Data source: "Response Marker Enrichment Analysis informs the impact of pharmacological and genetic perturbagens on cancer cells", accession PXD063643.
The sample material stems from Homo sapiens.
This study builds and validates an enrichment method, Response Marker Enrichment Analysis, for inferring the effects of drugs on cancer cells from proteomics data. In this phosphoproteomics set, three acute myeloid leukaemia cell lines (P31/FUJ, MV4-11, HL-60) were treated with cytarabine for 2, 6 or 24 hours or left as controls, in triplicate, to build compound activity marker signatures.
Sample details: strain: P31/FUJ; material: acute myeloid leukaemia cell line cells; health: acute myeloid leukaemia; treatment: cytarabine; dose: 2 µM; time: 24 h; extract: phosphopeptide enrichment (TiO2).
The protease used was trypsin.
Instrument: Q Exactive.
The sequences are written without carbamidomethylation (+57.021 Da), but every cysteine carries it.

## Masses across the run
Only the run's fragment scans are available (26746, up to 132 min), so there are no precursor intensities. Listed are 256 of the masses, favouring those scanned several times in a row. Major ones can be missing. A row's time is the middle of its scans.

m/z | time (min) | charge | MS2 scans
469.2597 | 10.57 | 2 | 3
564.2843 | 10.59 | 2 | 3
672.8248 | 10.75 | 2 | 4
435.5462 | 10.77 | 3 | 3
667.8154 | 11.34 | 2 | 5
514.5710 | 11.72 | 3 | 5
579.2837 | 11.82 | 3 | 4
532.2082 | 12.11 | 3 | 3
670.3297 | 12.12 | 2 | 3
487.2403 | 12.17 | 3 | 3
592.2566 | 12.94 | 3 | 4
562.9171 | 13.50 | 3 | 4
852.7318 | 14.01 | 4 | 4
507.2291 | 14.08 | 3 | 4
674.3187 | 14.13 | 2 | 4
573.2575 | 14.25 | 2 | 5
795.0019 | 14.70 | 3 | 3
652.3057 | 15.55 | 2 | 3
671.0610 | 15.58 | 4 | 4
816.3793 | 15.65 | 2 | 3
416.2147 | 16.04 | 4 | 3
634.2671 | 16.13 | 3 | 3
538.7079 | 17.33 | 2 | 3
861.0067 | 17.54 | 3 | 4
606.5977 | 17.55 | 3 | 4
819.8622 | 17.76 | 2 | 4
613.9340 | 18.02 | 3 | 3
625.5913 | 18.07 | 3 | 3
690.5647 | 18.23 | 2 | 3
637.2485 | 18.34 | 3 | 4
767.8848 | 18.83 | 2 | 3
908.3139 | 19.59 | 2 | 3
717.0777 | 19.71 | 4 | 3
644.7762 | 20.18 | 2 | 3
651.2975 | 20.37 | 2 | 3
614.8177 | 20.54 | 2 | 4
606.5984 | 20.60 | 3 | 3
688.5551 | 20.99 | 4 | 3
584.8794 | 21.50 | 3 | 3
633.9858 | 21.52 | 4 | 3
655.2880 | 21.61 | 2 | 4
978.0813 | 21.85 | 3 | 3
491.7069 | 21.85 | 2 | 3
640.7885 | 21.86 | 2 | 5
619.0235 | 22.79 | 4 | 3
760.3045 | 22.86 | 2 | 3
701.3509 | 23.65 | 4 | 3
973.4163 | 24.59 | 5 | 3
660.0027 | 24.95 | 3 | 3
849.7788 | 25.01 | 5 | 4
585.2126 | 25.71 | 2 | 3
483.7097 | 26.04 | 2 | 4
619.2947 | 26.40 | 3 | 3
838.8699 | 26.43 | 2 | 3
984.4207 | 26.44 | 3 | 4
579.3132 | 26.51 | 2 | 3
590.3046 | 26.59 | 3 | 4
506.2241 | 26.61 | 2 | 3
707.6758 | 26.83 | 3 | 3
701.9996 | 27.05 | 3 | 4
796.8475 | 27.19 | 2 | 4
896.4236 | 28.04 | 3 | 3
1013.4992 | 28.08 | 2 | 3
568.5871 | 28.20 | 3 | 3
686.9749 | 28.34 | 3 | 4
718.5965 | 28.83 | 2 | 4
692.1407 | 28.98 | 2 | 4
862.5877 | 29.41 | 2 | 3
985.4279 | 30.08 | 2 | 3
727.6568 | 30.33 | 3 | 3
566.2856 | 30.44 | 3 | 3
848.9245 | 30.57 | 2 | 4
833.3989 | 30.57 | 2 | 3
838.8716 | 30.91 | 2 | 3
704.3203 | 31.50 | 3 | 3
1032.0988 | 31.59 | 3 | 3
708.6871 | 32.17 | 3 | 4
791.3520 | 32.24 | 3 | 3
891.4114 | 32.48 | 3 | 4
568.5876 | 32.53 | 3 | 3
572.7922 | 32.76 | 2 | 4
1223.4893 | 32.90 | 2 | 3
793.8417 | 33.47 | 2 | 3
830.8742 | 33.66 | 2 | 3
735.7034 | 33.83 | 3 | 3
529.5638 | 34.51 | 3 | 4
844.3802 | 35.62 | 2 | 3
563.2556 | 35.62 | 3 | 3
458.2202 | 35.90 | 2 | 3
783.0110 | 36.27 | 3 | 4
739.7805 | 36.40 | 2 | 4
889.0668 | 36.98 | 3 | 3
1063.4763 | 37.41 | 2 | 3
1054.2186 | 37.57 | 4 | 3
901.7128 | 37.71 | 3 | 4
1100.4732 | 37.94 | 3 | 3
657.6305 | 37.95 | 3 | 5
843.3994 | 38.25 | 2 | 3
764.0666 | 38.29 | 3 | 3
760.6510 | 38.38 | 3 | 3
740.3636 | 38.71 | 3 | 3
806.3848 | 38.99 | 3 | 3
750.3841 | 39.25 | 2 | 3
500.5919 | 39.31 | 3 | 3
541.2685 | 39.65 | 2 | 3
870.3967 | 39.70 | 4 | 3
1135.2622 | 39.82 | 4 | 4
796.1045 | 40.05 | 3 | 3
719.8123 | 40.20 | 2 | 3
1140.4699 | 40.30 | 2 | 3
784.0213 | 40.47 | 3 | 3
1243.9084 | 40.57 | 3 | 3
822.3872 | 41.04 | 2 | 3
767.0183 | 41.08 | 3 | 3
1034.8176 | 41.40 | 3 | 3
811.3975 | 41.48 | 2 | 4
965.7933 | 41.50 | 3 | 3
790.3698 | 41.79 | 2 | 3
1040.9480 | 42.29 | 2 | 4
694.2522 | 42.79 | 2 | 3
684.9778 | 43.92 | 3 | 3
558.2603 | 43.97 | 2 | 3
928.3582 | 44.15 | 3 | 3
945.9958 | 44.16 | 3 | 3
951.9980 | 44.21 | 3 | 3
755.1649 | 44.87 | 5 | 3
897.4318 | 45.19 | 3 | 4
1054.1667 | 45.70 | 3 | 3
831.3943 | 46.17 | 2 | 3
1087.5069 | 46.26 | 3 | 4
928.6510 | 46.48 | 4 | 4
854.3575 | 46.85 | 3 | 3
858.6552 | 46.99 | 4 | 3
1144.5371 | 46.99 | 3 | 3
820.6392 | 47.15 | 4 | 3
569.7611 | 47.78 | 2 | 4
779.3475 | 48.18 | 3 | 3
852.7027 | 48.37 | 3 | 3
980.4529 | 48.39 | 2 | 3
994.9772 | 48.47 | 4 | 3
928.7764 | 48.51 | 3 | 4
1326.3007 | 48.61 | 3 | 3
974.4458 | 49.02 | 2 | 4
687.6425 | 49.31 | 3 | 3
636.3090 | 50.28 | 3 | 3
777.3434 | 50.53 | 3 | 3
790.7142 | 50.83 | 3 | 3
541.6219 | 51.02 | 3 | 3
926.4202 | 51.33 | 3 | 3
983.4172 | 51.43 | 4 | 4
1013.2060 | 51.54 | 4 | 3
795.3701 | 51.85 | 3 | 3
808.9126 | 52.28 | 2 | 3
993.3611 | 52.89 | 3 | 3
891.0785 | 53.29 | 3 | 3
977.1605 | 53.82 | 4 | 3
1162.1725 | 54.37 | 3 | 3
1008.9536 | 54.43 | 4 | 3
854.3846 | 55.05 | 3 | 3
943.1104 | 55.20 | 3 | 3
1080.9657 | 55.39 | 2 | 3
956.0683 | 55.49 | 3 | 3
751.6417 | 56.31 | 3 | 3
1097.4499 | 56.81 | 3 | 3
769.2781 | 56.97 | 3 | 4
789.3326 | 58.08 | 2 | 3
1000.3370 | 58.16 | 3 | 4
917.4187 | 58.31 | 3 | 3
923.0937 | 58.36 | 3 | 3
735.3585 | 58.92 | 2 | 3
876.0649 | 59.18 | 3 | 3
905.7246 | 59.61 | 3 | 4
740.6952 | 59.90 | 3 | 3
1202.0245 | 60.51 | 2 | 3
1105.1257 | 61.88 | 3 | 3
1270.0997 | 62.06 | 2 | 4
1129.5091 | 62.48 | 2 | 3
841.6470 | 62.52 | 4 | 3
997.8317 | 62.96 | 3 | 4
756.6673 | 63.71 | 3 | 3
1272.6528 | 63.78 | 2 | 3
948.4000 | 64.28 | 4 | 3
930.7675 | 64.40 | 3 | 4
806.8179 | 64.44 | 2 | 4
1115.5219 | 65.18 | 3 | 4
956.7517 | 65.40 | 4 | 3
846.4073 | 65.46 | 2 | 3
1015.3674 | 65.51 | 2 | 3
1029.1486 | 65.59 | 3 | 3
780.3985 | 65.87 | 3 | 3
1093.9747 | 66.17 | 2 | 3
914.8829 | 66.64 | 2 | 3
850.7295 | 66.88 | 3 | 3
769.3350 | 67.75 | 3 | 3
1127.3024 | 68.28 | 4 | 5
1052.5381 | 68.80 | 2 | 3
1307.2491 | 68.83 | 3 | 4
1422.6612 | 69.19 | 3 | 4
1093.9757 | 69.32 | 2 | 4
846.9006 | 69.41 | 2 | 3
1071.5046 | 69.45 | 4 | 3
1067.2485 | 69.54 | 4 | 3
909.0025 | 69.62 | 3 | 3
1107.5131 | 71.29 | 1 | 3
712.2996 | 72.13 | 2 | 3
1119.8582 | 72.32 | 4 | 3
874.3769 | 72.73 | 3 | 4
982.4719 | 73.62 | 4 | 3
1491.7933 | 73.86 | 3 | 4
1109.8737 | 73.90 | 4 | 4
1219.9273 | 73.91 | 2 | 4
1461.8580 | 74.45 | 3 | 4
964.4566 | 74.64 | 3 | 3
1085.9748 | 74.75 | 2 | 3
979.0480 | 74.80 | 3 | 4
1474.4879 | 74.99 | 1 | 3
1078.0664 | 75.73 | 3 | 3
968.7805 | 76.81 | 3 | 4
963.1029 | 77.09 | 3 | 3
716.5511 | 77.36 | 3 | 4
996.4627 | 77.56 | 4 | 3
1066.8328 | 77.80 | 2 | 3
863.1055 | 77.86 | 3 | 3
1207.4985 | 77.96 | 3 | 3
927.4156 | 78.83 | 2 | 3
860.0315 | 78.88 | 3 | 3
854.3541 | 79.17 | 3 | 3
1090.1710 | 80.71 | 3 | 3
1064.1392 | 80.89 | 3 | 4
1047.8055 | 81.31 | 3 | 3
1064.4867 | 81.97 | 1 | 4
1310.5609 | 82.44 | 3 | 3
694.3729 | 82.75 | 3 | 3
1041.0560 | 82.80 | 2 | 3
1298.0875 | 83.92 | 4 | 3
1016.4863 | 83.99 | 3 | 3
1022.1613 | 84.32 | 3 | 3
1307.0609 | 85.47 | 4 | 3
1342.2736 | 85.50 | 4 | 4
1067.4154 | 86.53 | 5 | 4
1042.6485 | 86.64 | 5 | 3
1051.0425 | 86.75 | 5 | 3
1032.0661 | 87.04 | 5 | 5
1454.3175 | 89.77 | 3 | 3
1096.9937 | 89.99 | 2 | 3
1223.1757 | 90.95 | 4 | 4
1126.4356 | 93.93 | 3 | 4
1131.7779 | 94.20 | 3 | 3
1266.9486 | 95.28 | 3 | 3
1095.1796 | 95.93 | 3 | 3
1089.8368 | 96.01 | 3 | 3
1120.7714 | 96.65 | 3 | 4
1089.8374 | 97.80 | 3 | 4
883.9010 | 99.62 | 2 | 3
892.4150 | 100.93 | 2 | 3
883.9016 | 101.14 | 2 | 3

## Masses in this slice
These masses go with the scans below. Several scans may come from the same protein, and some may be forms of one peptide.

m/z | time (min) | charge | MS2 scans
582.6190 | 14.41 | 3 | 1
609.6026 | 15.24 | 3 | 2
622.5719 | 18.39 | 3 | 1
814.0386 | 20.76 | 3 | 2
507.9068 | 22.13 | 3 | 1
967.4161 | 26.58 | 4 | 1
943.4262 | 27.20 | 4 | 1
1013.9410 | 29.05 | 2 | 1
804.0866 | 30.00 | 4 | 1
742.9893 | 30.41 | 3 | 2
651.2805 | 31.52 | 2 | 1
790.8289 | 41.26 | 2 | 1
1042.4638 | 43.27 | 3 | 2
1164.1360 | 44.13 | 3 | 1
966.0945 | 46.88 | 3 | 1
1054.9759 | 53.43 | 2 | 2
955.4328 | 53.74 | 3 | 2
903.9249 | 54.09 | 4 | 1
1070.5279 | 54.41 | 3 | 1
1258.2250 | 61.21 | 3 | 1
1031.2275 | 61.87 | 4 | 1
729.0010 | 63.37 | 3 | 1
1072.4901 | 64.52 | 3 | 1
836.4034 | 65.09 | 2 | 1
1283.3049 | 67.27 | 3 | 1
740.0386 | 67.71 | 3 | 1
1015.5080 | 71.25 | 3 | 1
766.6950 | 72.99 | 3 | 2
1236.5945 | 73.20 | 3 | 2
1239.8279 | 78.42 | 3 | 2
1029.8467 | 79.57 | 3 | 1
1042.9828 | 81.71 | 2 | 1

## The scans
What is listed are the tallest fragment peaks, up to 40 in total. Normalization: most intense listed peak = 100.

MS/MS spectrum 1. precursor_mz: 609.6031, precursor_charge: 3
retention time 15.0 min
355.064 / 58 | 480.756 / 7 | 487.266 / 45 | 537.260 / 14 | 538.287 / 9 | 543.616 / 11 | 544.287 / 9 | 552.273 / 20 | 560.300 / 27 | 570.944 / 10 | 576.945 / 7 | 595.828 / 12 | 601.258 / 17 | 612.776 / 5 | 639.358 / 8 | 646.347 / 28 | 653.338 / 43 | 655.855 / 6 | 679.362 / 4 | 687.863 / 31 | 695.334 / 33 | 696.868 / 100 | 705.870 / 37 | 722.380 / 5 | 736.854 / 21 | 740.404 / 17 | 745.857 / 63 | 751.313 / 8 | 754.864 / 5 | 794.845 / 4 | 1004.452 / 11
Top candidate: THTTALAGRS(ph)PS(ph)PASGR (confidence 80%) or THTT(ph)ALAGRSPS(ph)PASGR (confidence 5%)
The doubt is over which residue is modified.
From: Serine/arginine repetitive matrix protein 2 (SRRM2, Q9UQ35)
Matched peaks (best match): 487.266 [y5+] | 538.287 [b11-H3PO4++] | 576.945 [precursor-H3PO4+++] | 653.338 [y7-H3PO4+] | 695.334 [y14-H3PO4++] | 745.857 [y15-H3PO4++] | 751.313 [y7+] | 794.845 [y15++]

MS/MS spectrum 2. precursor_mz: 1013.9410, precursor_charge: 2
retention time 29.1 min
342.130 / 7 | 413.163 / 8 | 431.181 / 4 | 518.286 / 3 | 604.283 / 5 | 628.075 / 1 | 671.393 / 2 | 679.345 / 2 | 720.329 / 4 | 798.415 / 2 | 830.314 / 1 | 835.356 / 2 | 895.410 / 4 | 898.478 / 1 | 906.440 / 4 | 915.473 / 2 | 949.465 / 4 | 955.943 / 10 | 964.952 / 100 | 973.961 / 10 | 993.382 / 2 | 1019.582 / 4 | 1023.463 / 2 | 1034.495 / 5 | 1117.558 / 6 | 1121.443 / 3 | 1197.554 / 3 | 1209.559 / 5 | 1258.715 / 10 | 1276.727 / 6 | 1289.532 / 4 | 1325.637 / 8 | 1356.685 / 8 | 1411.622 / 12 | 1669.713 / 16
Top candidate: SQRYS(ph)GAYGASVSDEELK (confidence 50%) or S(ph)QRYSGAYGASVSDEELK (confidence 40%)
The doubt is over which residue is modified.
From: MICOS complex subunit MIC19 (CHCHD3, Q9NX63)
Matched peaks (best match): 518.286 [y4+] | 604.283 [b5-H3PO4+] | 720.329 [y6+] | 830.314 [b7+] | 835.356 [b16-H3PO4++] | 895.410 [b8-H3PO4+] | 906.440 [y8+] | 964.952 [precursor-H3PO4++] | 993.382 [b8+] | 1023.463 [b10-H3PO4+] | 1034.495 [y10+] | 1121.443 [b10+] | 1197.554 [y11+] | 1209.559 [b12-H3PO4+] | 1289.532 [b12-H2O+] | 1325.637 [y13+] | 1411.622 [b14-H3PO4+] | 1669.713 [b16-H3PO4+]

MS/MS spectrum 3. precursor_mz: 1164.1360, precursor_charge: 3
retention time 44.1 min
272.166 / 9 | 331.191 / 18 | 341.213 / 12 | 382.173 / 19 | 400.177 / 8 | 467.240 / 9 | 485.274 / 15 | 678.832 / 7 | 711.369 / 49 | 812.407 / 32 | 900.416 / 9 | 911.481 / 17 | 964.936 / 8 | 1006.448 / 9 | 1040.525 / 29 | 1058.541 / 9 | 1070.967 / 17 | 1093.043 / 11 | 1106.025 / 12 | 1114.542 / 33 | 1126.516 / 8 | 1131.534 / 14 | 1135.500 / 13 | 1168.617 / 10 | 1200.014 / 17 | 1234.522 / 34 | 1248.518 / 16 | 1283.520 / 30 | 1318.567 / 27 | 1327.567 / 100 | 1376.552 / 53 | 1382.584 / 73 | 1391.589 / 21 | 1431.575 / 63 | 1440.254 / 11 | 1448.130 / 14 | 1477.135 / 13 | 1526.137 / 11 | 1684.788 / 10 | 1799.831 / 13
Top candidate: EAAAGIQWS(ph)EEET(ph)EDEEEEKEVTPESGPPK (confidence 99%)
From: 28S rRNA (cytosine(4447)-C(5))-methyltransferase (NOP2, P46087)
Matched peaks: 341.213 [y3+] | 382.173 [b5-H2O+] | 400.177 [b5+] | 485.274 [y5+] | 711.369 [y7+] | 812.407 [y8+] | 900.416 [y16++] | 911.481 [y9+] | 964.936 [y17++] | 1006.448 [y18-H3PO4++] | 1040.525 [y10+] | 1070.967 [y19-H3PO4++] | 1135.500 [y20-H3PO4++] | 1168.617 [y11+] | 1200.014 [y21-H3PO4++] | 1283.520 [y22-H3PO4++] | 1376.552 [y23-H3PO4++] | 1684.788 [y15+] | 1799.831 [y16+]

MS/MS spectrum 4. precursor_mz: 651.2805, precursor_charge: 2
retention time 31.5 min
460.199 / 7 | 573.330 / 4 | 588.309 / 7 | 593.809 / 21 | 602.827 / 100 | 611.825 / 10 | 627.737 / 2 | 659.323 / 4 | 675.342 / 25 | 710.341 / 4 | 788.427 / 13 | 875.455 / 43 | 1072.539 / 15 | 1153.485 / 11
Top candidate: CS(ph)VSLSNVEAR (confidence 90%)
From: Cytosolic phospholipase A2 (PLA2G4A, P47712)
Matched peaks: 588.309 [y5+] | 675.342 [y6+] | 788.427 [y7+] | 875.455 [y8+]

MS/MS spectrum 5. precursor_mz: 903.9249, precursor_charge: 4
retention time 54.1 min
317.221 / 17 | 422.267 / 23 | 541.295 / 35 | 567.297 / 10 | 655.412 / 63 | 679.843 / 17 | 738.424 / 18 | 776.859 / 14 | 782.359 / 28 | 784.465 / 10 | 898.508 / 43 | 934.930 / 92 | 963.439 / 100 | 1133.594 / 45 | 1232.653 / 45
Top candidate: KPPVPLDWAEVQSQGEETNAS(ph)DQQNEPQLGLK (confidence 35%) or KPPVPLDWAEVQS(ph)QGEETNASDQQNEPQLGLK (confidence 15%) or KPPVPLDWAEVQSQGEET(ph)NASDQQNEPQLGLK (confidence 5%) or anything else (confidence 45%)
The doubt is over which residue is modified.
From: SUMO-activating enzyme subunit 2 (UBA2, Q9UBT2), if the peptide is right
Matched peaks (best match): 317.221 [y3+] | 567.297 [b10++] | 655.412 [y6+] | 784.465 [y7+] | 898.508 [y8+] | 1133.594 [b10+] | 1232.653 [b11+]

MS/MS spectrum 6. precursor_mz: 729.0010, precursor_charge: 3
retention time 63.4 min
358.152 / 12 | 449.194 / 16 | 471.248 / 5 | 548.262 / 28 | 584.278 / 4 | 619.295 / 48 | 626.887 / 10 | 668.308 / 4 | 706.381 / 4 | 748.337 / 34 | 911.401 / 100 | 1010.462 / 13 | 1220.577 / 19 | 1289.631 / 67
Top candidate: EVELPTEPS(ph)LVYEAVCNR (confidence 85%) or EVELPT(ph)EPSLVYEAVCNR (confidence 5%)
The doubt is over which residue is modified.
From: Receptor-interacting serine/threonine-protein kinase 3 (RIPK3, Q9Y572)
Matched peaks (best match): 449.194 [y3+] | 471.248 [b4+] | 548.262 [y4+] | 619.295 [y5+] | 748.337 [y6+] | 911.401 [y7+] | 1010.462 [y8+] | 1289.631 [y11-H3PO4+]

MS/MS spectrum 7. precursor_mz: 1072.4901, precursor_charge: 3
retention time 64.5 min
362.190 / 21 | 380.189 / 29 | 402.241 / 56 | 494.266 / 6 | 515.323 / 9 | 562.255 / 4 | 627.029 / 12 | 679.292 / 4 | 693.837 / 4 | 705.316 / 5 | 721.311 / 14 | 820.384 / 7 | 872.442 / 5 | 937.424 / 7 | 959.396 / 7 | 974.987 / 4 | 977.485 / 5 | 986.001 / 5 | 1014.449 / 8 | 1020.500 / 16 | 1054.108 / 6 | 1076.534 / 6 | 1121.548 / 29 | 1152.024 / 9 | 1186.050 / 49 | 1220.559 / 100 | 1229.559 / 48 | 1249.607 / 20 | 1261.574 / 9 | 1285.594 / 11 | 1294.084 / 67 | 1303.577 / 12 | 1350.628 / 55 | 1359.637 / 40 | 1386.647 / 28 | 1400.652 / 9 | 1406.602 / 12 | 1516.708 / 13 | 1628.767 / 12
Top candidate: NPSVIFSS(ph)CGDLDLLEHQTSLVSSEDGAR as its M+2 isotope (confidence 80%) or NPSVIFS(ph)SCGDLDLLEHQTSLVSSEDGAR as its M+2 isotope (confidence 10%)
The doubt is over which residue is modified.
From: Protein furry homolog (FRY, Q5TBA9)
Matched peaks (best match): 494.266 [b5-NH3+] | 693.837 [y13++] | 721.311 [y7+] | 820.384 [y8+] | 1020.500 [y10+] | 1121.548 [y11+] | 1186.050 [y22-H3PO4++] | 1229.559 [y23-H3PO4++] | 1249.607 [y12+] | 1359.637 [y25-H3PO4++]

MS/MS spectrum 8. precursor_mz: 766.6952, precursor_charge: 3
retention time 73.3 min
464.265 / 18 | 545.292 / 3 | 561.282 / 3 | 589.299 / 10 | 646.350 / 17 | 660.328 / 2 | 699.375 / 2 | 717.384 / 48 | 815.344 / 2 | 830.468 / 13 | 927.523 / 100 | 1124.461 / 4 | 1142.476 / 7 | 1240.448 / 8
Top candidate: EPT(ph)PSIAS(ph)DISLPIATQELR (confidence 15%) or EPT(ph)PS(ph)IASDISLPIATQELR (confidence 15%) or EPT(ph)PSIASDIS(ph)LPIATQELR (confidence 15%) or EPTPS(ph)IAS(ph)DISLPIATQELR (confidence 5%) or anything else (confidence 50%)
The doubt is over which residue is modified.
From: Extended synaptotagmin-2 (ESYT2, A0FGR8), if the peptide is right
Matched peaks (best match): 464.265 [y8++] | 646.350 [y5+] | 699.375 [y6-H2O+] | 717.384 [y6+] | 830.468 [y7+] | 927.523 [y8+] | 1240.448 [b11-H2O+]

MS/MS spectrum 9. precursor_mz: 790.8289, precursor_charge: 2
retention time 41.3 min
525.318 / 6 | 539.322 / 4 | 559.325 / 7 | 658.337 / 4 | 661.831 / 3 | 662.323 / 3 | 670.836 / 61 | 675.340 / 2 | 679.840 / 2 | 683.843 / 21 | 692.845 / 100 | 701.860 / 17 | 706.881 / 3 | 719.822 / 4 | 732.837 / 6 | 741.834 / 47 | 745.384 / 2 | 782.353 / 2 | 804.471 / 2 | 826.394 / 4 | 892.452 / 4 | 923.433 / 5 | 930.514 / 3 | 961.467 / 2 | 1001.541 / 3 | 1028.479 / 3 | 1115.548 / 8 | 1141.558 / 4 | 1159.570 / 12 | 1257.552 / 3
Top candidate: S(ph)RPTS(ph)FADELAAR (confidence 75%) or S(ph)RPT(ph)SFADELAAR (confidence 20%)
The doubt is over which residue is modified.
From: WASH complex subunit 2A (WASHC2A, Q641Q2) (or a close relative)
Matched peaks (best match): 559.325 [y5+] | 658.337 [y12-H3PO4++] | 741.834 [precursor-H3PO4++] | 745.384 [y7+] | 892.452 [y8+] | 961.467 [y9-H3PO4+] | 1159.570 [y11-H3PO4+] | 1257.552 [y11+]

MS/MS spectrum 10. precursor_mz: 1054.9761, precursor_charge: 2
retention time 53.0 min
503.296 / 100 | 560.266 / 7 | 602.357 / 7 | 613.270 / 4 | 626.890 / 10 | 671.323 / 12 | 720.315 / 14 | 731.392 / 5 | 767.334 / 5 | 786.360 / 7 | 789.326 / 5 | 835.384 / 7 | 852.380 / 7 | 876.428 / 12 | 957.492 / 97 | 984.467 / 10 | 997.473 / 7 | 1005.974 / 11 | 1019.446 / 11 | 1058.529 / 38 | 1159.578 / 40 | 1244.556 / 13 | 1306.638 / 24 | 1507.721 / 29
Top candidate: SFS(ph)LSSNFTTPEEVPTGTK (confidence 35%) or S(ph)FSLSSNFTTPEEVPTGTK (confidence 30%) or SFSLS(ph)SNFTTPEEVPTGTK (confidence 25%)
The doubt is over which residue is modified.
From: Zinc finger protein with KRAB and SCAN domains 1 (ZKSCAN1, P17029)
Matched peaks (best match): 602.357 [y6+] | 731.392 [y7+] | 852.380 [b8-H3PO4+] | 957.492 [y9+] | 1005.974 [precursor-H3PO4++] | 1058.529 [y10+] | 1159.578 [y11+] | 1306.638 [y12+] | 1507.721 [y14+]

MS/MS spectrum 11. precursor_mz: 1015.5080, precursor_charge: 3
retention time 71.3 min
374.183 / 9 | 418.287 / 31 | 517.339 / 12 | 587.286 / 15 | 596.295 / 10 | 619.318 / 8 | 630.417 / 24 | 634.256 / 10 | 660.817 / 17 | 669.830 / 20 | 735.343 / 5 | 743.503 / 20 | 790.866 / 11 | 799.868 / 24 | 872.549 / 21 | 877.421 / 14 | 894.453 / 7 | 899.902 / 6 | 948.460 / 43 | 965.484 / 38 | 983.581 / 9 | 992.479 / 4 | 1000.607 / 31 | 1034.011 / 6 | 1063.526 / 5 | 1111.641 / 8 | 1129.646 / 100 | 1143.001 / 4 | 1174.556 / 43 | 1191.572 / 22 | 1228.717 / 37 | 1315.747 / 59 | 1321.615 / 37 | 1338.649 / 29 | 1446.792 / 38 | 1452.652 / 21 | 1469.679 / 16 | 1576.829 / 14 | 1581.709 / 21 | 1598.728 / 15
Top candidate: QFAPIHAEAPEFMEMSVEQEILVTGIK (confidence 99%)
From: ATP synthase F(1) complex subunit beta, mitochondrial (ATP5F1B, P06576)
Matched peaks: 517.339 [y5+] | 587.286 [b11-H2O++] | 596.295 [b11++] | 619.318 [int(PIHAEA)] | 630.417 [y6+] | 634.256 [int(PEFME)] | 660.817 [b12-H2O++] | 669.830 [b12++] | 735.343 [b13++] | 743.503 [y7+] | 790.866 [b14-H2O++] | 799.868 [b14++] | 872.549 [y8+] | 877.421 [b8-NH3+] | 894.453 [b8+] | 899.902 [b16-H2O++] | 948.460 [b9-NH3+] | 965.484 [b9+] | 983.581 [y9-NH3+] | 1000.607 [y9+] | 1111.641 [y10-H2O+] | 1129.646 [y10+] | 1143.001 [b20-NH3++] | 1174.556 [b11-NH3+] | 1191.572 [b11+] | 1228.717 [y11+] | 1315.747 [y12+] | 1321.615 [b12-NH3+] | 1338.649 [b12+] | 1446.792 [y13+] | 1452.652 [b13-NH3+] | 1469.679 [b13+] | 1581.709 [b14-NH3+] | 1598.728 [b14+]

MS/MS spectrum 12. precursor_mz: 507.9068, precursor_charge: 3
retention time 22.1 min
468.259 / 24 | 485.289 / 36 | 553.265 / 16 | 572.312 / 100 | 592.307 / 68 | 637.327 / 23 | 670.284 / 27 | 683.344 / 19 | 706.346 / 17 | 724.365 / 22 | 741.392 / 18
Top candidate: GILHTDSQSQS(ph)LR (confidence 65%) or GILHTDSQS(ph)QSLR (confidence 25%)
The doubt is over which residue is modified.
From: Tyrosine-protein phosphatase non-receptor type 14 (PTPN14, Q15678)
Matched peaks (best match): 485.289 [y4-H3PO4+] | 572.312 [y5-H3PO4+] | 637.327 [b6+] | 670.284 [y5+] | 706.346 [b7-H2O+] | 724.365 [b7+]

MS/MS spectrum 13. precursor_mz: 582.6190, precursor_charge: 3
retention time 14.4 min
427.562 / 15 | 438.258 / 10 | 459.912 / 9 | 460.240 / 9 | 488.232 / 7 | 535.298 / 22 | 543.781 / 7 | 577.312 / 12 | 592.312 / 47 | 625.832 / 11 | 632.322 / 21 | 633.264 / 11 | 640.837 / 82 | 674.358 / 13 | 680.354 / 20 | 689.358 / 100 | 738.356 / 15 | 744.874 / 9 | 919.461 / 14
Top candidate: no reliable match

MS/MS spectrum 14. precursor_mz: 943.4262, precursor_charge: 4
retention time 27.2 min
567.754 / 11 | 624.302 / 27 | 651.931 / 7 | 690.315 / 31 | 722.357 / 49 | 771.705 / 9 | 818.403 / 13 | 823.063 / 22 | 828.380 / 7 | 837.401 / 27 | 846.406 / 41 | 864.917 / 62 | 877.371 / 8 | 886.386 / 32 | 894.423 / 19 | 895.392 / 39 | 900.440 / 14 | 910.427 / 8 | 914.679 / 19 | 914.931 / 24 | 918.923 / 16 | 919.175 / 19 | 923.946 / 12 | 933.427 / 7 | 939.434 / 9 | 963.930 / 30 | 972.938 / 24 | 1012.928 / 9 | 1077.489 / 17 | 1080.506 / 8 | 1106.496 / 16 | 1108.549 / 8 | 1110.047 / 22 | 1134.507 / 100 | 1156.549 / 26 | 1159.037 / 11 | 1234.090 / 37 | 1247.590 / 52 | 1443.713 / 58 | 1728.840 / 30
Top candidate: KTSIKS(ph)HMSGS(ph)PGPGGSNTAPSTPVIGGSDKPGMEEK (confidence 20%) or KTSIKSHMS(ph)GS(ph)PGPGGSNTAPSTPVIGGSDKPGMEEK (confidence 20%) or KTS(ph)IKSHMSGS(ph)PGPGGSNTAPSTPVIGGSDKPGMEEK (confidence 15%) or KT(ph)SIKSHMSGS(ph)PGPGGSNTAPSTPVIGGSDKPGMEEK (confidence 10%) or anything else (confidence 35%)
The doubt is over which residue is modified.
From: Extended synaptotagmin-2 (ESYT2, A0FGR8), if the peptide is right
Matched peaks (best match): 567.754 [y11++] | 624.302 [y12++] | 690.315 [y6+] | 722.357 [y14++] | 771.705 [y24+++] | 818.403 [y7+] | 823.063 [y26+++] | 864.917 [y17++] | 900.440 [y18++] | 918.923 [precursor-H3PO4++++] | 919.175 [precursor-H3PO4++++ iso1] | 933.427 [y8+] | 972.938 [b20-H3PO4++] | 1012.928 [b20-H2O++] | 1077.489 [y10+] | 1080.506 [b9+] | 1108.549 [y23++] | 1134.507 [y11+] | 1234.090 [y26++] | 1247.590 [y12+] | 1443.713 [y14+] | 1728.840 [y17+]

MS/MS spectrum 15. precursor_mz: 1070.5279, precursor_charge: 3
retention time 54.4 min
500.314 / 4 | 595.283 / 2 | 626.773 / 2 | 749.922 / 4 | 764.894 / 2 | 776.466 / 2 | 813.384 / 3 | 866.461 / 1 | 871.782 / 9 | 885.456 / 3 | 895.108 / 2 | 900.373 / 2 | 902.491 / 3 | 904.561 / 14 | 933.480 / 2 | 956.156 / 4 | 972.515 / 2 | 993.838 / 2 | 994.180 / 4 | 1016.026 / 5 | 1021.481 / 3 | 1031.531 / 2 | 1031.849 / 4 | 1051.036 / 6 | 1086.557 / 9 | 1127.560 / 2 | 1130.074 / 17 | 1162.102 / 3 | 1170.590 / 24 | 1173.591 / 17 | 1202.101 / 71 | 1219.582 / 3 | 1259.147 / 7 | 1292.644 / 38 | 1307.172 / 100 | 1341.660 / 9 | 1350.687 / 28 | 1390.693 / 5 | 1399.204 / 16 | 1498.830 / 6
Top candidate: LFAPVPFPSGSTEDVS(ph)PSGPQQPPPLPQKK (confidence 45%) or LFAPVPFPS(ph)GSTEDVSPSGPQQPPPLPQKK (confidence 5%) or LFAPVPFPSGS(ph)TEDVSPSGPQQPPPLPQKK (confidence 5%) or anything else (confidence 45%)
The doubt is over which residue is modified.
From: Inactive tyrosine-protein kinase PRAG1 (PRAG1, Q86YV5), if the peptide is right
Matched peaks (best match): 500.314 [y4+] | 595.283 [int(PSGPQQ)] | 749.922 [y14++] | 904.561 [y8+] | 1127.560 [y21++] | 1170.590 [y23-H3PO4++] | 1219.582 [y23++] | 1292.644 [y25-H3PO4++] | 1341.660 [y25++] | 1390.693 [y27-H3PO4++] | 1498.830 [y14+]

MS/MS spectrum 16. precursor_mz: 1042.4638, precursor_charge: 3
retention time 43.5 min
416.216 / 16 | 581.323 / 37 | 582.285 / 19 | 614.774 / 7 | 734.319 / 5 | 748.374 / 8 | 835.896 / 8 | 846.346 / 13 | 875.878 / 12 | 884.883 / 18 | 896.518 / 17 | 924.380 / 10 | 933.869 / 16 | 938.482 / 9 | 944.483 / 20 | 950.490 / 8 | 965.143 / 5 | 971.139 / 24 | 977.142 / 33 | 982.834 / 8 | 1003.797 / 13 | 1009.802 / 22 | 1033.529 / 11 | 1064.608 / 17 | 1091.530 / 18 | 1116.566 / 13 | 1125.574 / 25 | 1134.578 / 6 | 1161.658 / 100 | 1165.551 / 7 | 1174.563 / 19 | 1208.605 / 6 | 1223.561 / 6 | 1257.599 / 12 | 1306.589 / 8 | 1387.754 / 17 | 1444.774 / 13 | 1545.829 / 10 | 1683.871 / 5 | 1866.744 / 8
Top candidate: SATRPS(ph)PS(ph)PERS(ph)STGPEPPAPTPLLAER (confidence 40%) or SATRPS(ph)PS(ph)PERSS(ph)TGPEPPAPTPLLAER (confidence 35%) or SATRPS(ph)PS(ph)PERSST(ph)GPEPPAPTPLLAER (confidence 5%)
The doubt is over which residue is modified.
From: Serine/arginine repetitive matrix protein 2 (SRRM2, Q9UQ35)
Matched peaks (best match): 614.774 [b11-H3PO4++] | 846.346 [b8-H3PO4+] | 896.518 [y8+] | 933.869 [b17-H3PO4++] | 1009.802 [precursor-H3PO4+++] | 1064.608 [y10+] | 1091.530 [y20++] | 1161.658 [y11+] | 1174.563 [y22-H3PO4++] | 1223.561 [y22++] | 1306.589 [y24-H3PO4++] | 1387.754 [y13+] | 1444.774 [y14+] | 1545.829 [y15+] | 1866.744 [b17-H3PO4+]

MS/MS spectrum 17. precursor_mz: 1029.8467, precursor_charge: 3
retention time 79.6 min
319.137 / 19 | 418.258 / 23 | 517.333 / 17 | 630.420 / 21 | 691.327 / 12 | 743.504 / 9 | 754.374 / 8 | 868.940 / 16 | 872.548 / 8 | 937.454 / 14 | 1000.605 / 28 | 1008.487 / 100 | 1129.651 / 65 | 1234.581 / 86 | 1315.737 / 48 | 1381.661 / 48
Compared with scan 11, this peptide measures about 43.02 Da heavier. Shared peaks include scan 11's y5+, y6+, y7+, y8+, y9+, y10+ and y12+. Moved by the same mass, divided by the ion's charge: scan 11's b8+ to 937.454, b9+ to 1008.487, b11+ to 1234.581, b12+ to 1381.661, b12++ to 691.327.
Top candidate: (carb)-QFAPIHAEAPEFMEMSVEQEILVTGIK (confidence 85%) or anything else (confidence 15%)
From: ATP synthase F(1) complex subunit beta, mitochondrial (ATP5F1B, P06576)
Matched peaks: 319.137 [b2+] | 418.258 [y4+] | 517.333 [y5+] | 630.420 [y6+] | 691.327 [b12++] | 743.504 [y7+] | 872.548 [y8+] | 937.454 [b8+] | 1000.605 [y9+] | 1008.487 [b9+] | 1129.651 [y10+] | 1234.581 [b11+] | 1315.737 [y12+] | 1381.661 [b12+]

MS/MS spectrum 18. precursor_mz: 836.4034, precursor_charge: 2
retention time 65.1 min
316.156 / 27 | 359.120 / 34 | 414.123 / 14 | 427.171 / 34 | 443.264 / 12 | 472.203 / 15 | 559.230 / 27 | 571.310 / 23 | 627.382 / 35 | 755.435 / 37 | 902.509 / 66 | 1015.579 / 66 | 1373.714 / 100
Top candidate: SKLNLAQFLNEDLS(ph) (confidence 99%)
From: Condensin complex subunit 3 (NCAPG, Q9BPX3)
Matched peaks: 316.156 [y3-H3PO4+] | 359.120 [int(NED)] | 414.123 [y3+] | 443.264 [b4+] | 472.203 [int(LNED)] | 559.230 [y5-H3PO4+] | 627.382 [b6+] | 755.435 [b7+] | 902.509 [b8+] | 1015.579 [b9+] | 1373.714 [b12+]

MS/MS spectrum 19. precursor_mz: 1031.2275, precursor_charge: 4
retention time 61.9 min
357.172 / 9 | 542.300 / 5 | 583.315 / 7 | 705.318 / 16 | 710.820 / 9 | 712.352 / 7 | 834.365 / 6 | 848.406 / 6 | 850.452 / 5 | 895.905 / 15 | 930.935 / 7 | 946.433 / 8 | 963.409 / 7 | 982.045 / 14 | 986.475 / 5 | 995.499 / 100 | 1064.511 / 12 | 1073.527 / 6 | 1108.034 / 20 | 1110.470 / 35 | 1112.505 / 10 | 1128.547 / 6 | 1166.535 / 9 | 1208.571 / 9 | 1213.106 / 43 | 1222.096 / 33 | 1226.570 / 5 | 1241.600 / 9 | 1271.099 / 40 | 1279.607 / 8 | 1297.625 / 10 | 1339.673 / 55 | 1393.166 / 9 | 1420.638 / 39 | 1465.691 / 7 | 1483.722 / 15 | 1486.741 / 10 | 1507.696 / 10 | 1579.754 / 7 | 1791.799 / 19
Top candidate: SVVS(ph)DLEADDVKGSVPLSSS(ph)PPATHFPDETEITNPVPK (confidence 20%) or S(ph)VVSDLEADDVKGSVPLSSS(ph)PPATHFPDETEITNPVPK (confidence 20%) or anything else (confidence 60%)
The doubt is over which residue is modified.
From: DNA topoisomerase 2-alpha (TOP2A, P11388), if the peptide is right
Matched peaks (best match): 583.315 [b6-H3PO4+] | 712.352 [b7-H3PO4+] | 930.935 [b18-H2O++] | 986.475 [y18-H2O++] | 995.499 [y18++] | 1073.527 [y20-H3PO4++] | 1112.505 [b11-H3PO4+] | 1222.096 [y23-H3PO4++] | 1271.099 [y23++] | 1297.625 [b13-H3PO4+] | 1339.673 [y12+] | 1483.722 [b15-H3PO4+] | 1486.741 [y13+]

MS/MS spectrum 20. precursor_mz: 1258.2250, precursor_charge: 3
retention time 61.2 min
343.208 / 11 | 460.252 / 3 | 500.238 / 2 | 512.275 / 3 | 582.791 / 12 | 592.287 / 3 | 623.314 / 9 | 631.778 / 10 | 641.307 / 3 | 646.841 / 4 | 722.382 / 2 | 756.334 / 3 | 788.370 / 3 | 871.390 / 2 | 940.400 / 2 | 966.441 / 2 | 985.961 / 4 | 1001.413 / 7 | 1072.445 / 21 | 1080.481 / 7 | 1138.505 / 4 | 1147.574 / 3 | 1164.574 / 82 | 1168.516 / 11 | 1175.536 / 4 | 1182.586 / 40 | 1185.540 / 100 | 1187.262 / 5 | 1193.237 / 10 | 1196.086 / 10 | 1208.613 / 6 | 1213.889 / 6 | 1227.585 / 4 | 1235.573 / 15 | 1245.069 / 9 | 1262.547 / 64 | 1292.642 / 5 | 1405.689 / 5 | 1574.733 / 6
Top candidate: HNLFEDNMALPS(ph)ESVSSLTDLKPPTGSNQAS(ph)PAR as its M+2 isotope (confidence 15%) or HNLFEDNMALPSES(ph)VSSLTDLKPPTGSNQAS(ph)PAR as its M+2 isotope (confidence 15%) or HNLFEDNMALPSESVS(ph)SLTDLKPPTGSNQAS(ph)PAR as its M+2 isotope (confidence 15%) or HNLFEDNMALPSESVSS(ph)LTDLKPPTGSNQAS(ph)PAR as its M+2 isotope (confidence 15%) or anything else (confidence 40%)
The doubt is over which residue is modified.
From: Protein Niban 1 (NIBAN1, Q9BZQ8), if the peptide is right
Matched peaks (best match): 343.208 [y3+] | 582.791 [y12-H3PO4++] | 631.778 [y12++] | 641.307 [b5+] | 646.841 [y13-H3PO4++] | 756.334 [b6+] | 1001.413 [b8+] | 1072.445 [b9+] | 1164.574 [y12-H3PO4+] | 1168.516 [b10-NH3+] | 1185.540 [b10+] | 1196.086 [y23-H3PO4++] | 1245.069 [y23++] | 1262.547 [y12+]

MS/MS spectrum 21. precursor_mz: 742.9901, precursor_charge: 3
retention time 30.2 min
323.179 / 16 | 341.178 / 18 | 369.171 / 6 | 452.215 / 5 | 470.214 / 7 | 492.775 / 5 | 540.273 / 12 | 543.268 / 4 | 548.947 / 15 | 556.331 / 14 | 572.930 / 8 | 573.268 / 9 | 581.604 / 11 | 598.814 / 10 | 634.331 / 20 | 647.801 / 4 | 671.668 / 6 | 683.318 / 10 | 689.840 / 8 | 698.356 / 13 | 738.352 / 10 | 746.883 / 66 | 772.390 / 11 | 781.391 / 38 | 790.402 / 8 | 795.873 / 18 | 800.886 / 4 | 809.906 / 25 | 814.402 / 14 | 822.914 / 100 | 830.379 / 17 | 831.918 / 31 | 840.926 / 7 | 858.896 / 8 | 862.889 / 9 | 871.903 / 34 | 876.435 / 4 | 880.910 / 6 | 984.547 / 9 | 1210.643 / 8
Top candidate: (pyro)-QGSITS(ph)PQANEQSVT(ph)PQRR (confidence 30%) or (pyro)-QGS(ph)ITSPQANEQSVT(ph)PQRR (confidence 25%) or (pyro)-QGSIT(ph)SPQANEQSVT(ph)PQRR (confidence 15%) or (pyro)-QGSITS(ph)PQANEQS(ph)VTPQRR (confidence 10%) or anything else (confidence 20%)
The doubt is over which residue is modified.
From: Serine/arginine repetitive matrix protein 2 (SRRM2, Q9UQ35), if the peptide is right
Matched peaks (best match): 452.215 [b5-H2O+] | 556.331 [y4+] | 598.814 [y10-H3PO4++] | 634.331 [y11-H3PO4++] | 647.801 [y10++] | 683.318 [y11++] | 698.356 [y12-H3PO4++] | 746.883 [y13-H3PO4++] | 795.873 [y13++] | 830.379 [y14-H3PO4++] | 880.910 [y15-H3PO4++]

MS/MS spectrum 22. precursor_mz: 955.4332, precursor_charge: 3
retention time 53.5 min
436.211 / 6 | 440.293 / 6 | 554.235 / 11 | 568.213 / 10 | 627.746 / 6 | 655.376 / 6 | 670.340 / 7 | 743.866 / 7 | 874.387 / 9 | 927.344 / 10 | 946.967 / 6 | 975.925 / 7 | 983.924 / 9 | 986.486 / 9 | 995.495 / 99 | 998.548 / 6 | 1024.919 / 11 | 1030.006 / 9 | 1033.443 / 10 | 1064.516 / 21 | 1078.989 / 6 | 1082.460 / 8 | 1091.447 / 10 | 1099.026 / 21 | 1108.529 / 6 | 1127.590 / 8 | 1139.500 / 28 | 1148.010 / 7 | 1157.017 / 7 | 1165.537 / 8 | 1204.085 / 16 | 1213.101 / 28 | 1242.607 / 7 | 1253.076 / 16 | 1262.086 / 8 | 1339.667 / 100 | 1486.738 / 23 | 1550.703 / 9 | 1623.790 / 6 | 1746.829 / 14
Top candidate: GSVPLS(ph)SS(ph)PPATHFPDETEITNPVPK (confidence 60%) or GSVPLSS(ph)S(ph)PPATHFPDETEITNPVPK (confidence 35%)
The doubt is over which residue is modified.
From: DNA topoisomerase 2-alpha (TOP2A, P11388)
Matched peaks (best match): 655.376 [y6+] | 670.340 [y12++] | 743.866 [y13++] | 874.387 [y23+++] | 946.967 [y17++] | 986.486 [y18-H2O++] | 995.495 [y18++] | 998.548 [y9+] | 1030.006 [y19-H3PO4++] | 1078.989 [y19++] | 1127.590 [y10+] | 1157.017 [y21-H3PO4++] | 1242.607 [y11+] | 1262.086 [b24-H3PO4++] | 1339.667 [y12+] | 1486.738 [y13+] | 1623.790 [y14+]

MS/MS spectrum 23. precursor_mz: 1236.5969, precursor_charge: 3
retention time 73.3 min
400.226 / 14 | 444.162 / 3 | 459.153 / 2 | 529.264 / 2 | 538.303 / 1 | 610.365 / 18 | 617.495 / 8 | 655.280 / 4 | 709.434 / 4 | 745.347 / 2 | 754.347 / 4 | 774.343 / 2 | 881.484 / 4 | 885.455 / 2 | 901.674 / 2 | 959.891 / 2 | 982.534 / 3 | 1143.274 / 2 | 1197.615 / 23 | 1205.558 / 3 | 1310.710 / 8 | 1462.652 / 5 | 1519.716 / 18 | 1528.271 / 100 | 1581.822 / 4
Top candidate: S(ph)MEELTVIQCTSQELPAQTGLLSQTGDVPLPAGR as its M+1 isotope (confidence 25%) or SMEELTVIQCTSQELPAQT(ph)GLLSQTGDVPLPAGR as its M+1 isotope (confidence 25%) or SMEELT(ph)VIQCTSQELPAQTGLLSQTGDVPLPAGR as its M+1 isotope (confidence 15%) or SMEELTVIQCTS(ph)QELPAQTGLLSQTGDVPLPAGR as its M+1 isotope (confidence 10%) or anything else (confidence 25%)
The doubt is over which residue is modified.
From: Uncharacterized protein FLJ45252 (Q6ZSR9), if the peptide is right
Matched peaks (best match): 400.226 [y4+] | 459.153 [b4-H3PO4+] | 610.365 [y6+] | 709.434 [y7+] | 881.484 [y9+] | 885.455 [b8-H3PO4+] | 982.534 [y10+] | 1197.615 [y12+] | 1310.710 [y13+]

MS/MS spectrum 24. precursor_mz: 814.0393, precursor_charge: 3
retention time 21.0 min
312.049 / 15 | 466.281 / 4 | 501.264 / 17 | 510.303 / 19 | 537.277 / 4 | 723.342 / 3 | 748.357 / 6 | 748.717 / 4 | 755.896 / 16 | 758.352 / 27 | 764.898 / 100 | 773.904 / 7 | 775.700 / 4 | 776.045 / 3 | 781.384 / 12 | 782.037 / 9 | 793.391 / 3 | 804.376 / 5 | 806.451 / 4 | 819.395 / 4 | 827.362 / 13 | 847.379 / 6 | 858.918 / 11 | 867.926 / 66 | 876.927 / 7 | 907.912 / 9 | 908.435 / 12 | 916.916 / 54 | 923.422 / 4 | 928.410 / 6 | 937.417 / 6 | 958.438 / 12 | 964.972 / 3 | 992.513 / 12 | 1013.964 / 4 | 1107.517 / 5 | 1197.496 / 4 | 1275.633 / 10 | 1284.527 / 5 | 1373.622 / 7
Top candidate: VKAQT(ph)PPGPSLSGSKS(ph)PCPQEK (confidence 85%) or anything else (confidence 15%)
From: Serine/arginine repetitive matrix protein 2 (SRRM2, Q9UQ35)
Matched peaks: 501.264 [y4+] | 510.303 [b5-H3PO4+] | 758.352 [y6+] | 781.384 [precursor-H3PO4+++] | 819.395 [y16-H3PO4++] | 867.926 [y17-H3PO4++] | 907.912 [y17-H2O++] | 916.916 [y17++] | 958.438 [y18-H3PO4++] | 1197.496 [y10+] | 1284.527 [y11+]

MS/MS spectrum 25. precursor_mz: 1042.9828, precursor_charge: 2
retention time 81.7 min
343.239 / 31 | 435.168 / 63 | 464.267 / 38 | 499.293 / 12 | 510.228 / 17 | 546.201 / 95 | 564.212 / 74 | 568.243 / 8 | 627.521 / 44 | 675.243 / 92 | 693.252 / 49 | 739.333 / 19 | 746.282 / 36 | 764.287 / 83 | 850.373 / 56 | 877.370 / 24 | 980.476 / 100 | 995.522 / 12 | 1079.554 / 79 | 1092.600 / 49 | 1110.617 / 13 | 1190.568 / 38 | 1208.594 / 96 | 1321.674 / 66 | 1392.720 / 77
Top candidate: (pyro)-QMGYTEAIEVIQAASS(ph)PVK (confidence 95%)
From: Nuclear factor NF-kappa-B p105 subunit (NFKB1, P19838)
Matched peaks: 343.239 [y3+] | 499.293 [y5-H3PO4+] | 510.228 [y4+] | 546.201 [b5-H2O+] | 564.212 [b5+] | 675.243 [b6-H2O+] | 693.252 [b6+] | 739.333 [y7+] | 746.282 [b7-H2O+] | 764.287 [b7+] | 850.373 [y8-NH3+] | 877.370 [b8+] | 980.476 [y9+] | 1079.554 [y10+] | 1110.617 [y11-H3PO4+] | 1190.568 [y11-H2O+] | 1208.594 [y11+] | 1321.674 [y12+] | 1392.720 [y13+]

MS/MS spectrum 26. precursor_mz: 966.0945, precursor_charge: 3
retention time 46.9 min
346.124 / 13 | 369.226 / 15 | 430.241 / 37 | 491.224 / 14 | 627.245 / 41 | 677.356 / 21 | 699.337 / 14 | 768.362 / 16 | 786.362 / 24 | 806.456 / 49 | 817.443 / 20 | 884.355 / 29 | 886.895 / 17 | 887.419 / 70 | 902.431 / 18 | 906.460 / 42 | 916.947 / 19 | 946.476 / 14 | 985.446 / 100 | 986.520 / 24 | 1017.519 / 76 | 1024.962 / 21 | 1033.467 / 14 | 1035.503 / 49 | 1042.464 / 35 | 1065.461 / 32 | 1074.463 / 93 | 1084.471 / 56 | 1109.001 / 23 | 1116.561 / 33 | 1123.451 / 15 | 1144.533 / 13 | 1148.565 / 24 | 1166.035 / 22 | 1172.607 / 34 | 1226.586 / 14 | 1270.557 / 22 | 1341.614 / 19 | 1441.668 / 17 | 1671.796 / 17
Top candidate: GTTATS(ph)AQANSTPTSVASVVTSAES(ph)PASR (confidence 20%) or GTTATSAQANST(ph)PTSVASVVTSAES(ph)PASR (confidence 15%) or GTTAT(ph)SAQANSTPTSVASVVTSAES(ph)PASR (confidence 10%) or GTT(ph)ATSAQANSTPTSVASVVTSAES(ph)PASR (confidence 10%) or anything else (confidence 45%)
The doubt is over which residue is modified.
From: Transcriptional repressor p66-alpha (GATAD2A, Q86YP4), if the peptide is right
Matched peaks (best match): 430.241 [y4+] | 699.337 [y7-H3PO4+] | 786.362 [y8-H3PO4+] | 884.355 [y8+] | 887.419 [y9-H3PO4+] | 1084.471 [y10+] | 1172.607 [y12-H3PO4+] | 1270.557 [y12+] | 1341.614 [y13+]

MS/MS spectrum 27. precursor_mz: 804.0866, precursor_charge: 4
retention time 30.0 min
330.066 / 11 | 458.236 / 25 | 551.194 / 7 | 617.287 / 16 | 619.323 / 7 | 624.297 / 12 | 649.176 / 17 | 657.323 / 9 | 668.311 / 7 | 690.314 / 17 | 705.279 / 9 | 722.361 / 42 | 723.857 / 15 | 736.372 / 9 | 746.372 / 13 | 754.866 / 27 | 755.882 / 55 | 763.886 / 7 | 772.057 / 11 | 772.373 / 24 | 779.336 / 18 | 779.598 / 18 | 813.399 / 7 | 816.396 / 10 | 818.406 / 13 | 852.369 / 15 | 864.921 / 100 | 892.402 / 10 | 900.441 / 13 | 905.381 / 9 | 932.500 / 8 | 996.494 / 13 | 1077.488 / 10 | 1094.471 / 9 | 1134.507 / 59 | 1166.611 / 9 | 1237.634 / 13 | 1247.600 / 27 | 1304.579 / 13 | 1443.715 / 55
Top candidate: S(ph)HMSGS(ph)PGPGGSNTAPSTPVIGGSDKPGMEEK (confidence 50%) or SHMS(ph)GS(ph)PGPGGSNTAPSTPVIGGSDKPGMEEK (confidence 25%) or S(ph)HMS(ph)GSPGPGGSNTAPSTPVIGGSDKPGMEEK (confidence 10%) or anything else (confidence 15%)
The doubt is over which residue is modified.
From: Extended synaptotagmin-2 (ESYT2, A0FGR8), if the peptide is right
Matched peaks (best match): 551.194 [b12-H3PO4++] | 624.297 [y12++] | 649.176 [b6-H3PO4+] | 690.314 [y6+] | 722.361 [y14++] | 763.886 [y15-H2O++] | 779.598 [precursor-H3PO4++++] | 816.396 [y16++] | 818.406 [y7+] | 864.921 [y17++] | 900.441 [y18++] | 1077.488 [y10+] | 1134.507 [y11+] | 1247.600 [y12+] | 1443.715 [y14+]

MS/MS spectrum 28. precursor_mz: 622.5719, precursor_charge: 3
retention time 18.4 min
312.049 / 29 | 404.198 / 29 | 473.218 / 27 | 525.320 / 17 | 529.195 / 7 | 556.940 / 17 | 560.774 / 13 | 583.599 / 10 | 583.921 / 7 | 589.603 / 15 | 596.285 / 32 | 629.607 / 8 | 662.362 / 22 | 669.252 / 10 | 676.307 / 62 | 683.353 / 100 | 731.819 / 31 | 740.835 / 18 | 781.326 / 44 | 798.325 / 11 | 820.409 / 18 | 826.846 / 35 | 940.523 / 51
Top candidate: no confident match

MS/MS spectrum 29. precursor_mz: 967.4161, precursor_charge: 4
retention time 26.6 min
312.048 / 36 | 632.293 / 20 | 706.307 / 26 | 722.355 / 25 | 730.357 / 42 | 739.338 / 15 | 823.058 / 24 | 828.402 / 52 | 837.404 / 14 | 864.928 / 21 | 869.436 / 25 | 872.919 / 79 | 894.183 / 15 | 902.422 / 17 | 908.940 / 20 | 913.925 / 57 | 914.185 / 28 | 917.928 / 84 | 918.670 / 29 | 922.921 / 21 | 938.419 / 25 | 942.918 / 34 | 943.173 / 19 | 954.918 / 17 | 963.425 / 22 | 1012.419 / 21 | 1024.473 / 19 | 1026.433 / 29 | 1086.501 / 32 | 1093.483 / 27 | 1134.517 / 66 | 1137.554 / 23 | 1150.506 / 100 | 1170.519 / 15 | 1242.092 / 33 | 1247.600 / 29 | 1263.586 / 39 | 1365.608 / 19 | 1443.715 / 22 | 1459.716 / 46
Top candidate: not identified

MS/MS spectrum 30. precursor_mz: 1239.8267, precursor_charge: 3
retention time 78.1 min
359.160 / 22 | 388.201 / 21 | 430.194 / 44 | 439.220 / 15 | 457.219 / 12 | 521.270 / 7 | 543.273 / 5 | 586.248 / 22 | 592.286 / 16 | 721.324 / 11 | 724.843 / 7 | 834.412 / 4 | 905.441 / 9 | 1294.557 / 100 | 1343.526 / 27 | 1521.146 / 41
Top candidate: VT(ph)DALPEPEPPGAMAAS(ph)EDEEEEEEALEAMQSR (confidence 60%) or anything else (confidence 40%)
From: Charged multivesicular body protein 3 (CHMP3, Q9Y3E7), if the peptide is right
Matched peaks: 592.286 [y5+] | 721.324 [y6+] | 834.412 [y7+] | 905.441 [y8+] | 1343.526 [y24++]

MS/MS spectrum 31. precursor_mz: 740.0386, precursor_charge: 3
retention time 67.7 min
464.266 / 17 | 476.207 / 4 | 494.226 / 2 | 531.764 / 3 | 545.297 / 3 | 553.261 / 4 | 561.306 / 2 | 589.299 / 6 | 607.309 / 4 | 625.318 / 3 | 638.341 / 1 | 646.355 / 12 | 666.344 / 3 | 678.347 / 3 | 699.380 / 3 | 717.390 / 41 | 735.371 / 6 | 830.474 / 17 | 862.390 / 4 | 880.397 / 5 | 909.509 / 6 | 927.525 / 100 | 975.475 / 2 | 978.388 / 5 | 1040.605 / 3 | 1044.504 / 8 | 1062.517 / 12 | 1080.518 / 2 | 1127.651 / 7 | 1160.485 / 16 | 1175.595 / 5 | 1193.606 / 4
Top candidate: EPTPSIAS(ph)DISLPIATQELR (confidence 55%) or EPT(ph)PSIASDISLPIATQELR (confidence 20%) or EPTPS(ph)IASDISLPIATQELR (confidence 10%)
The doubt is over which residue is modified.
From: Extended synaptotagmin-2 (ESYT2, A0FGR8)
Matched peaks (best match): 464.266 [y8++] | 494.226 [b5-H2O+] | 545.297 [y4+] | 607.309 [b6-H2O+] | 625.318 [b6+] | 646.355 [y5+] | 678.347 [b7-H2O+] | 699.380 [y6-H2O+] | 717.390 [y6+] | 830.474 [y7+] | 880.397 [b9-H3PO4+] | 909.509 [y8-H2O+] | 927.525 [y8+] | 978.388 [b9+] | 1040.605 [y9+] | 1080.518 [b11-H3PO4+] | 1127.651 [y10+] | 1160.485 [b11-H2O+] | 1193.606 [b12-H3PO4+]

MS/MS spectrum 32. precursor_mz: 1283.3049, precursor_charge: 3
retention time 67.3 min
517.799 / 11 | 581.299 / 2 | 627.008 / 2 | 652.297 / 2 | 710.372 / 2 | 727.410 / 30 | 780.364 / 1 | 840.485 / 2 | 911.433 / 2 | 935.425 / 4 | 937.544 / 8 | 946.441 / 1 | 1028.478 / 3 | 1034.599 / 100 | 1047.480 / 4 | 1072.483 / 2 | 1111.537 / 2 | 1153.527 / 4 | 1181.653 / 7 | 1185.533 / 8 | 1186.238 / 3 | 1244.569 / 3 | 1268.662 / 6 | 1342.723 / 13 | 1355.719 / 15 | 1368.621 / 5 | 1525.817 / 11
Top candidate: FTSSQTQSPTPPKPPS(ph)PSFELGLSSFPPLPGAAGNLK as its M+1 isotope (confidence 50%) or FTSSQTQSPTPPKPPSPS(ph)FELGLSSFPPLPGAAGNLK as its M+1 isotope (confidence 15%) or FTSSQTQS(ph)PTPPKPPSPSFELGLSSFPPLPGAAGNLK as its M+1 isotope (confidence 15%) or FTSSQTQSPT(ph)PPKPPSPSFELGLSSFPPLPGAAGNLK as its M+1 isotope (confidence 5%) or anything else (confidence 15%)
The doubt is over which residue is modified.
From: La-related protein 4B (LARP4B, Q92615)
Matched peaks (best match): 517.799 [y11++] | 652.297 [b6+] | 710.372 [y8-NH3+] | 727.410 [y8+] | 780.364 [b7+] | 840.485 [y9+] | 937.544 [y10+] | 946.441 [b9-H2O+] | 1034.599 [y11+] | 1047.480 [b10-H2O+] | 1181.653 [y12+] | 1342.723 [y27-H3PO4++] | 1355.719 [y14+] | 1525.817 [y16+]

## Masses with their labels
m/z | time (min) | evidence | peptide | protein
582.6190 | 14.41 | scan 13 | unlabelled | -
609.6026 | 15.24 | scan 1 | THTTALAGRS(ph)PS(ph)PASGR (site uncertain) | SRRM2
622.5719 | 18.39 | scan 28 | unlabelled | -
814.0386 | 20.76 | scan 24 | VKAQT(ph)PPGPSLSGSKS(ph)PCPQEK | SRRM2
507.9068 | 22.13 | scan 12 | GILHTDSQSQS(ph)LR (site uncertain) | PTPN14
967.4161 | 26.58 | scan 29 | unlabelled | -
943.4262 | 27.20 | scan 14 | KTSIKS(ph)HMSGS(ph)PGPGGSNTAPSTPVIGGSDKPGMEEK (only a guess) | ESYT2, if the peptide is right
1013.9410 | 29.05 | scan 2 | SQRYS(ph)GAYGASVSDEELK (site uncertain) | CHCHD3
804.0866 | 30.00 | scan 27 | S(ph)HMSGS(ph)PGPGGSNTAPSTPVIGGSDKPGMEEK (only a guess) | ESYT2, if the peptide is right
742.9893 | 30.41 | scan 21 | (pyro)-QGSITS(ph)PQANEQSVT(ph)PQRR (only a guess) | SRRM2, if the peptide is right
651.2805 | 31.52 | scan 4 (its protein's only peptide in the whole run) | CS(ph)VSLSNVEAR | PLA2G4A (rests on one peptide)
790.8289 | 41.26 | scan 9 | S(ph)RPTS(ph)FADELAAR (site uncertain) | WASHC2A (or a close relative)
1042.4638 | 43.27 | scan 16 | SATRPS(ph)PS(ph)PERS(ph)STGPEPPAPTPLLAER (site uncertain) | SRRM2
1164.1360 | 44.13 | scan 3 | EAAAGIQWS(ph)EEET(ph)EDEEEEKEVTPESGPPK | NOP2
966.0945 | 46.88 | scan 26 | GTTATS(ph)AQANSTPTSVASVVTSAES(ph)PASR (only a guess) | GATAD2A, if the peptide is right
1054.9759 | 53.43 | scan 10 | SFS(ph)LSSNFTTPEEVPTGTK (site uncertain) | ZKSCAN1
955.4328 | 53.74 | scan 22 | GSVPLS(ph)SS(ph)PPATHFPDETEITNPVPK (site uncertain) | TOP2A
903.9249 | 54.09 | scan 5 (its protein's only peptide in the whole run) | KPPVPLDWAEVQSQGEETNAS(ph)DQQNEPQLGLK (only a guess) | UBA2, if the peptide is right (rests on one peptide)
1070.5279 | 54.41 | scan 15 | LFAPVPFPSGSTEDVS(ph)PSGPQQPPPLPQKK (only a guess) | PRAG1, if the peptide is right
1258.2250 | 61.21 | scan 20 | HNLFEDNMALPS(ph)ESVSSLTDLKPPTGSNQAS(ph)PAR as its M+2 isotope (only a guess) | NIBAN1, if the peptide is right
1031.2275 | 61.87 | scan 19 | SVVS(ph)DLEADDVKGSVPLSSS(ph)PPATHFPDETEITNPVPK (only a guess) | TOP2A, if the peptide is right
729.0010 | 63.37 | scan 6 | EVELPTEPS(ph)LVYEAVCNR (site uncertain) | RIPK3
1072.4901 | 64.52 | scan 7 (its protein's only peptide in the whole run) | NPSVIFSS(ph)CGDLDLLEHQTSLVSSEDGAR as its M+2 isotope (site uncertain) | FRY (rests on one peptide)
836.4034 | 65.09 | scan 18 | SKLNLAQFLNEDLS(ph) | NCAPG
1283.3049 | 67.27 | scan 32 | FTSSQTQSPTPPKPPS(ph)PSFELGLSSFPPLPGAAGNLK as its M+1 isotope (site uncertain) | LARP4B
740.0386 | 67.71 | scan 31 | EPTPSIAS(ph)DISLPIATQELR (site uncertain) | ESYT2
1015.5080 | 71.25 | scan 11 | QFAPIHAEAPEFMEMSVEQEILVTGIK | ATP5F1B
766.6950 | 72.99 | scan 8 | EPT(ph)PSIAS(ph)DISLPIATQELR (only a guess) | ESYT2, if the peptide is right
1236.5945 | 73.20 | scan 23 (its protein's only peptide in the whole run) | S(ph)MEELTVIQCTSQELPAQTGLLSQTGDVPLPAGR as its M+1 isotope (only a guess) | Uncharacterized protein FLJ45252 (Q6ZSR9), if the peptide is right (rests on one peptide)
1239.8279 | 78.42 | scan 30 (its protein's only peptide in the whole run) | VT(ph)DALPEPEPPGAMAAS(ph)EDEEEEEEALEAMQSR (uncertain) | CHMP3, if the peptide is right (rests on one peptide)
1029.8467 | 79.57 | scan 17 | (carb)-QFAPIHAEAPEFMEMSVEQEILVTGIK | ATP5F1B
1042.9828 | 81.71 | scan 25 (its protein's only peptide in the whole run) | (pyro)-QMGYTEAIEVIQAASS(ph)PVK | NFKB1 (rests on one peptide)

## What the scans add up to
- Scans 1, 16 and 24: 3 peptides of Serine/arginine repetitive matrix protein 2 (SRRM2, Q9UQ35). These scans cover residues 286-302, 346-373 and 999-1020 of its 2752 residues. Scan 21 may belong here too.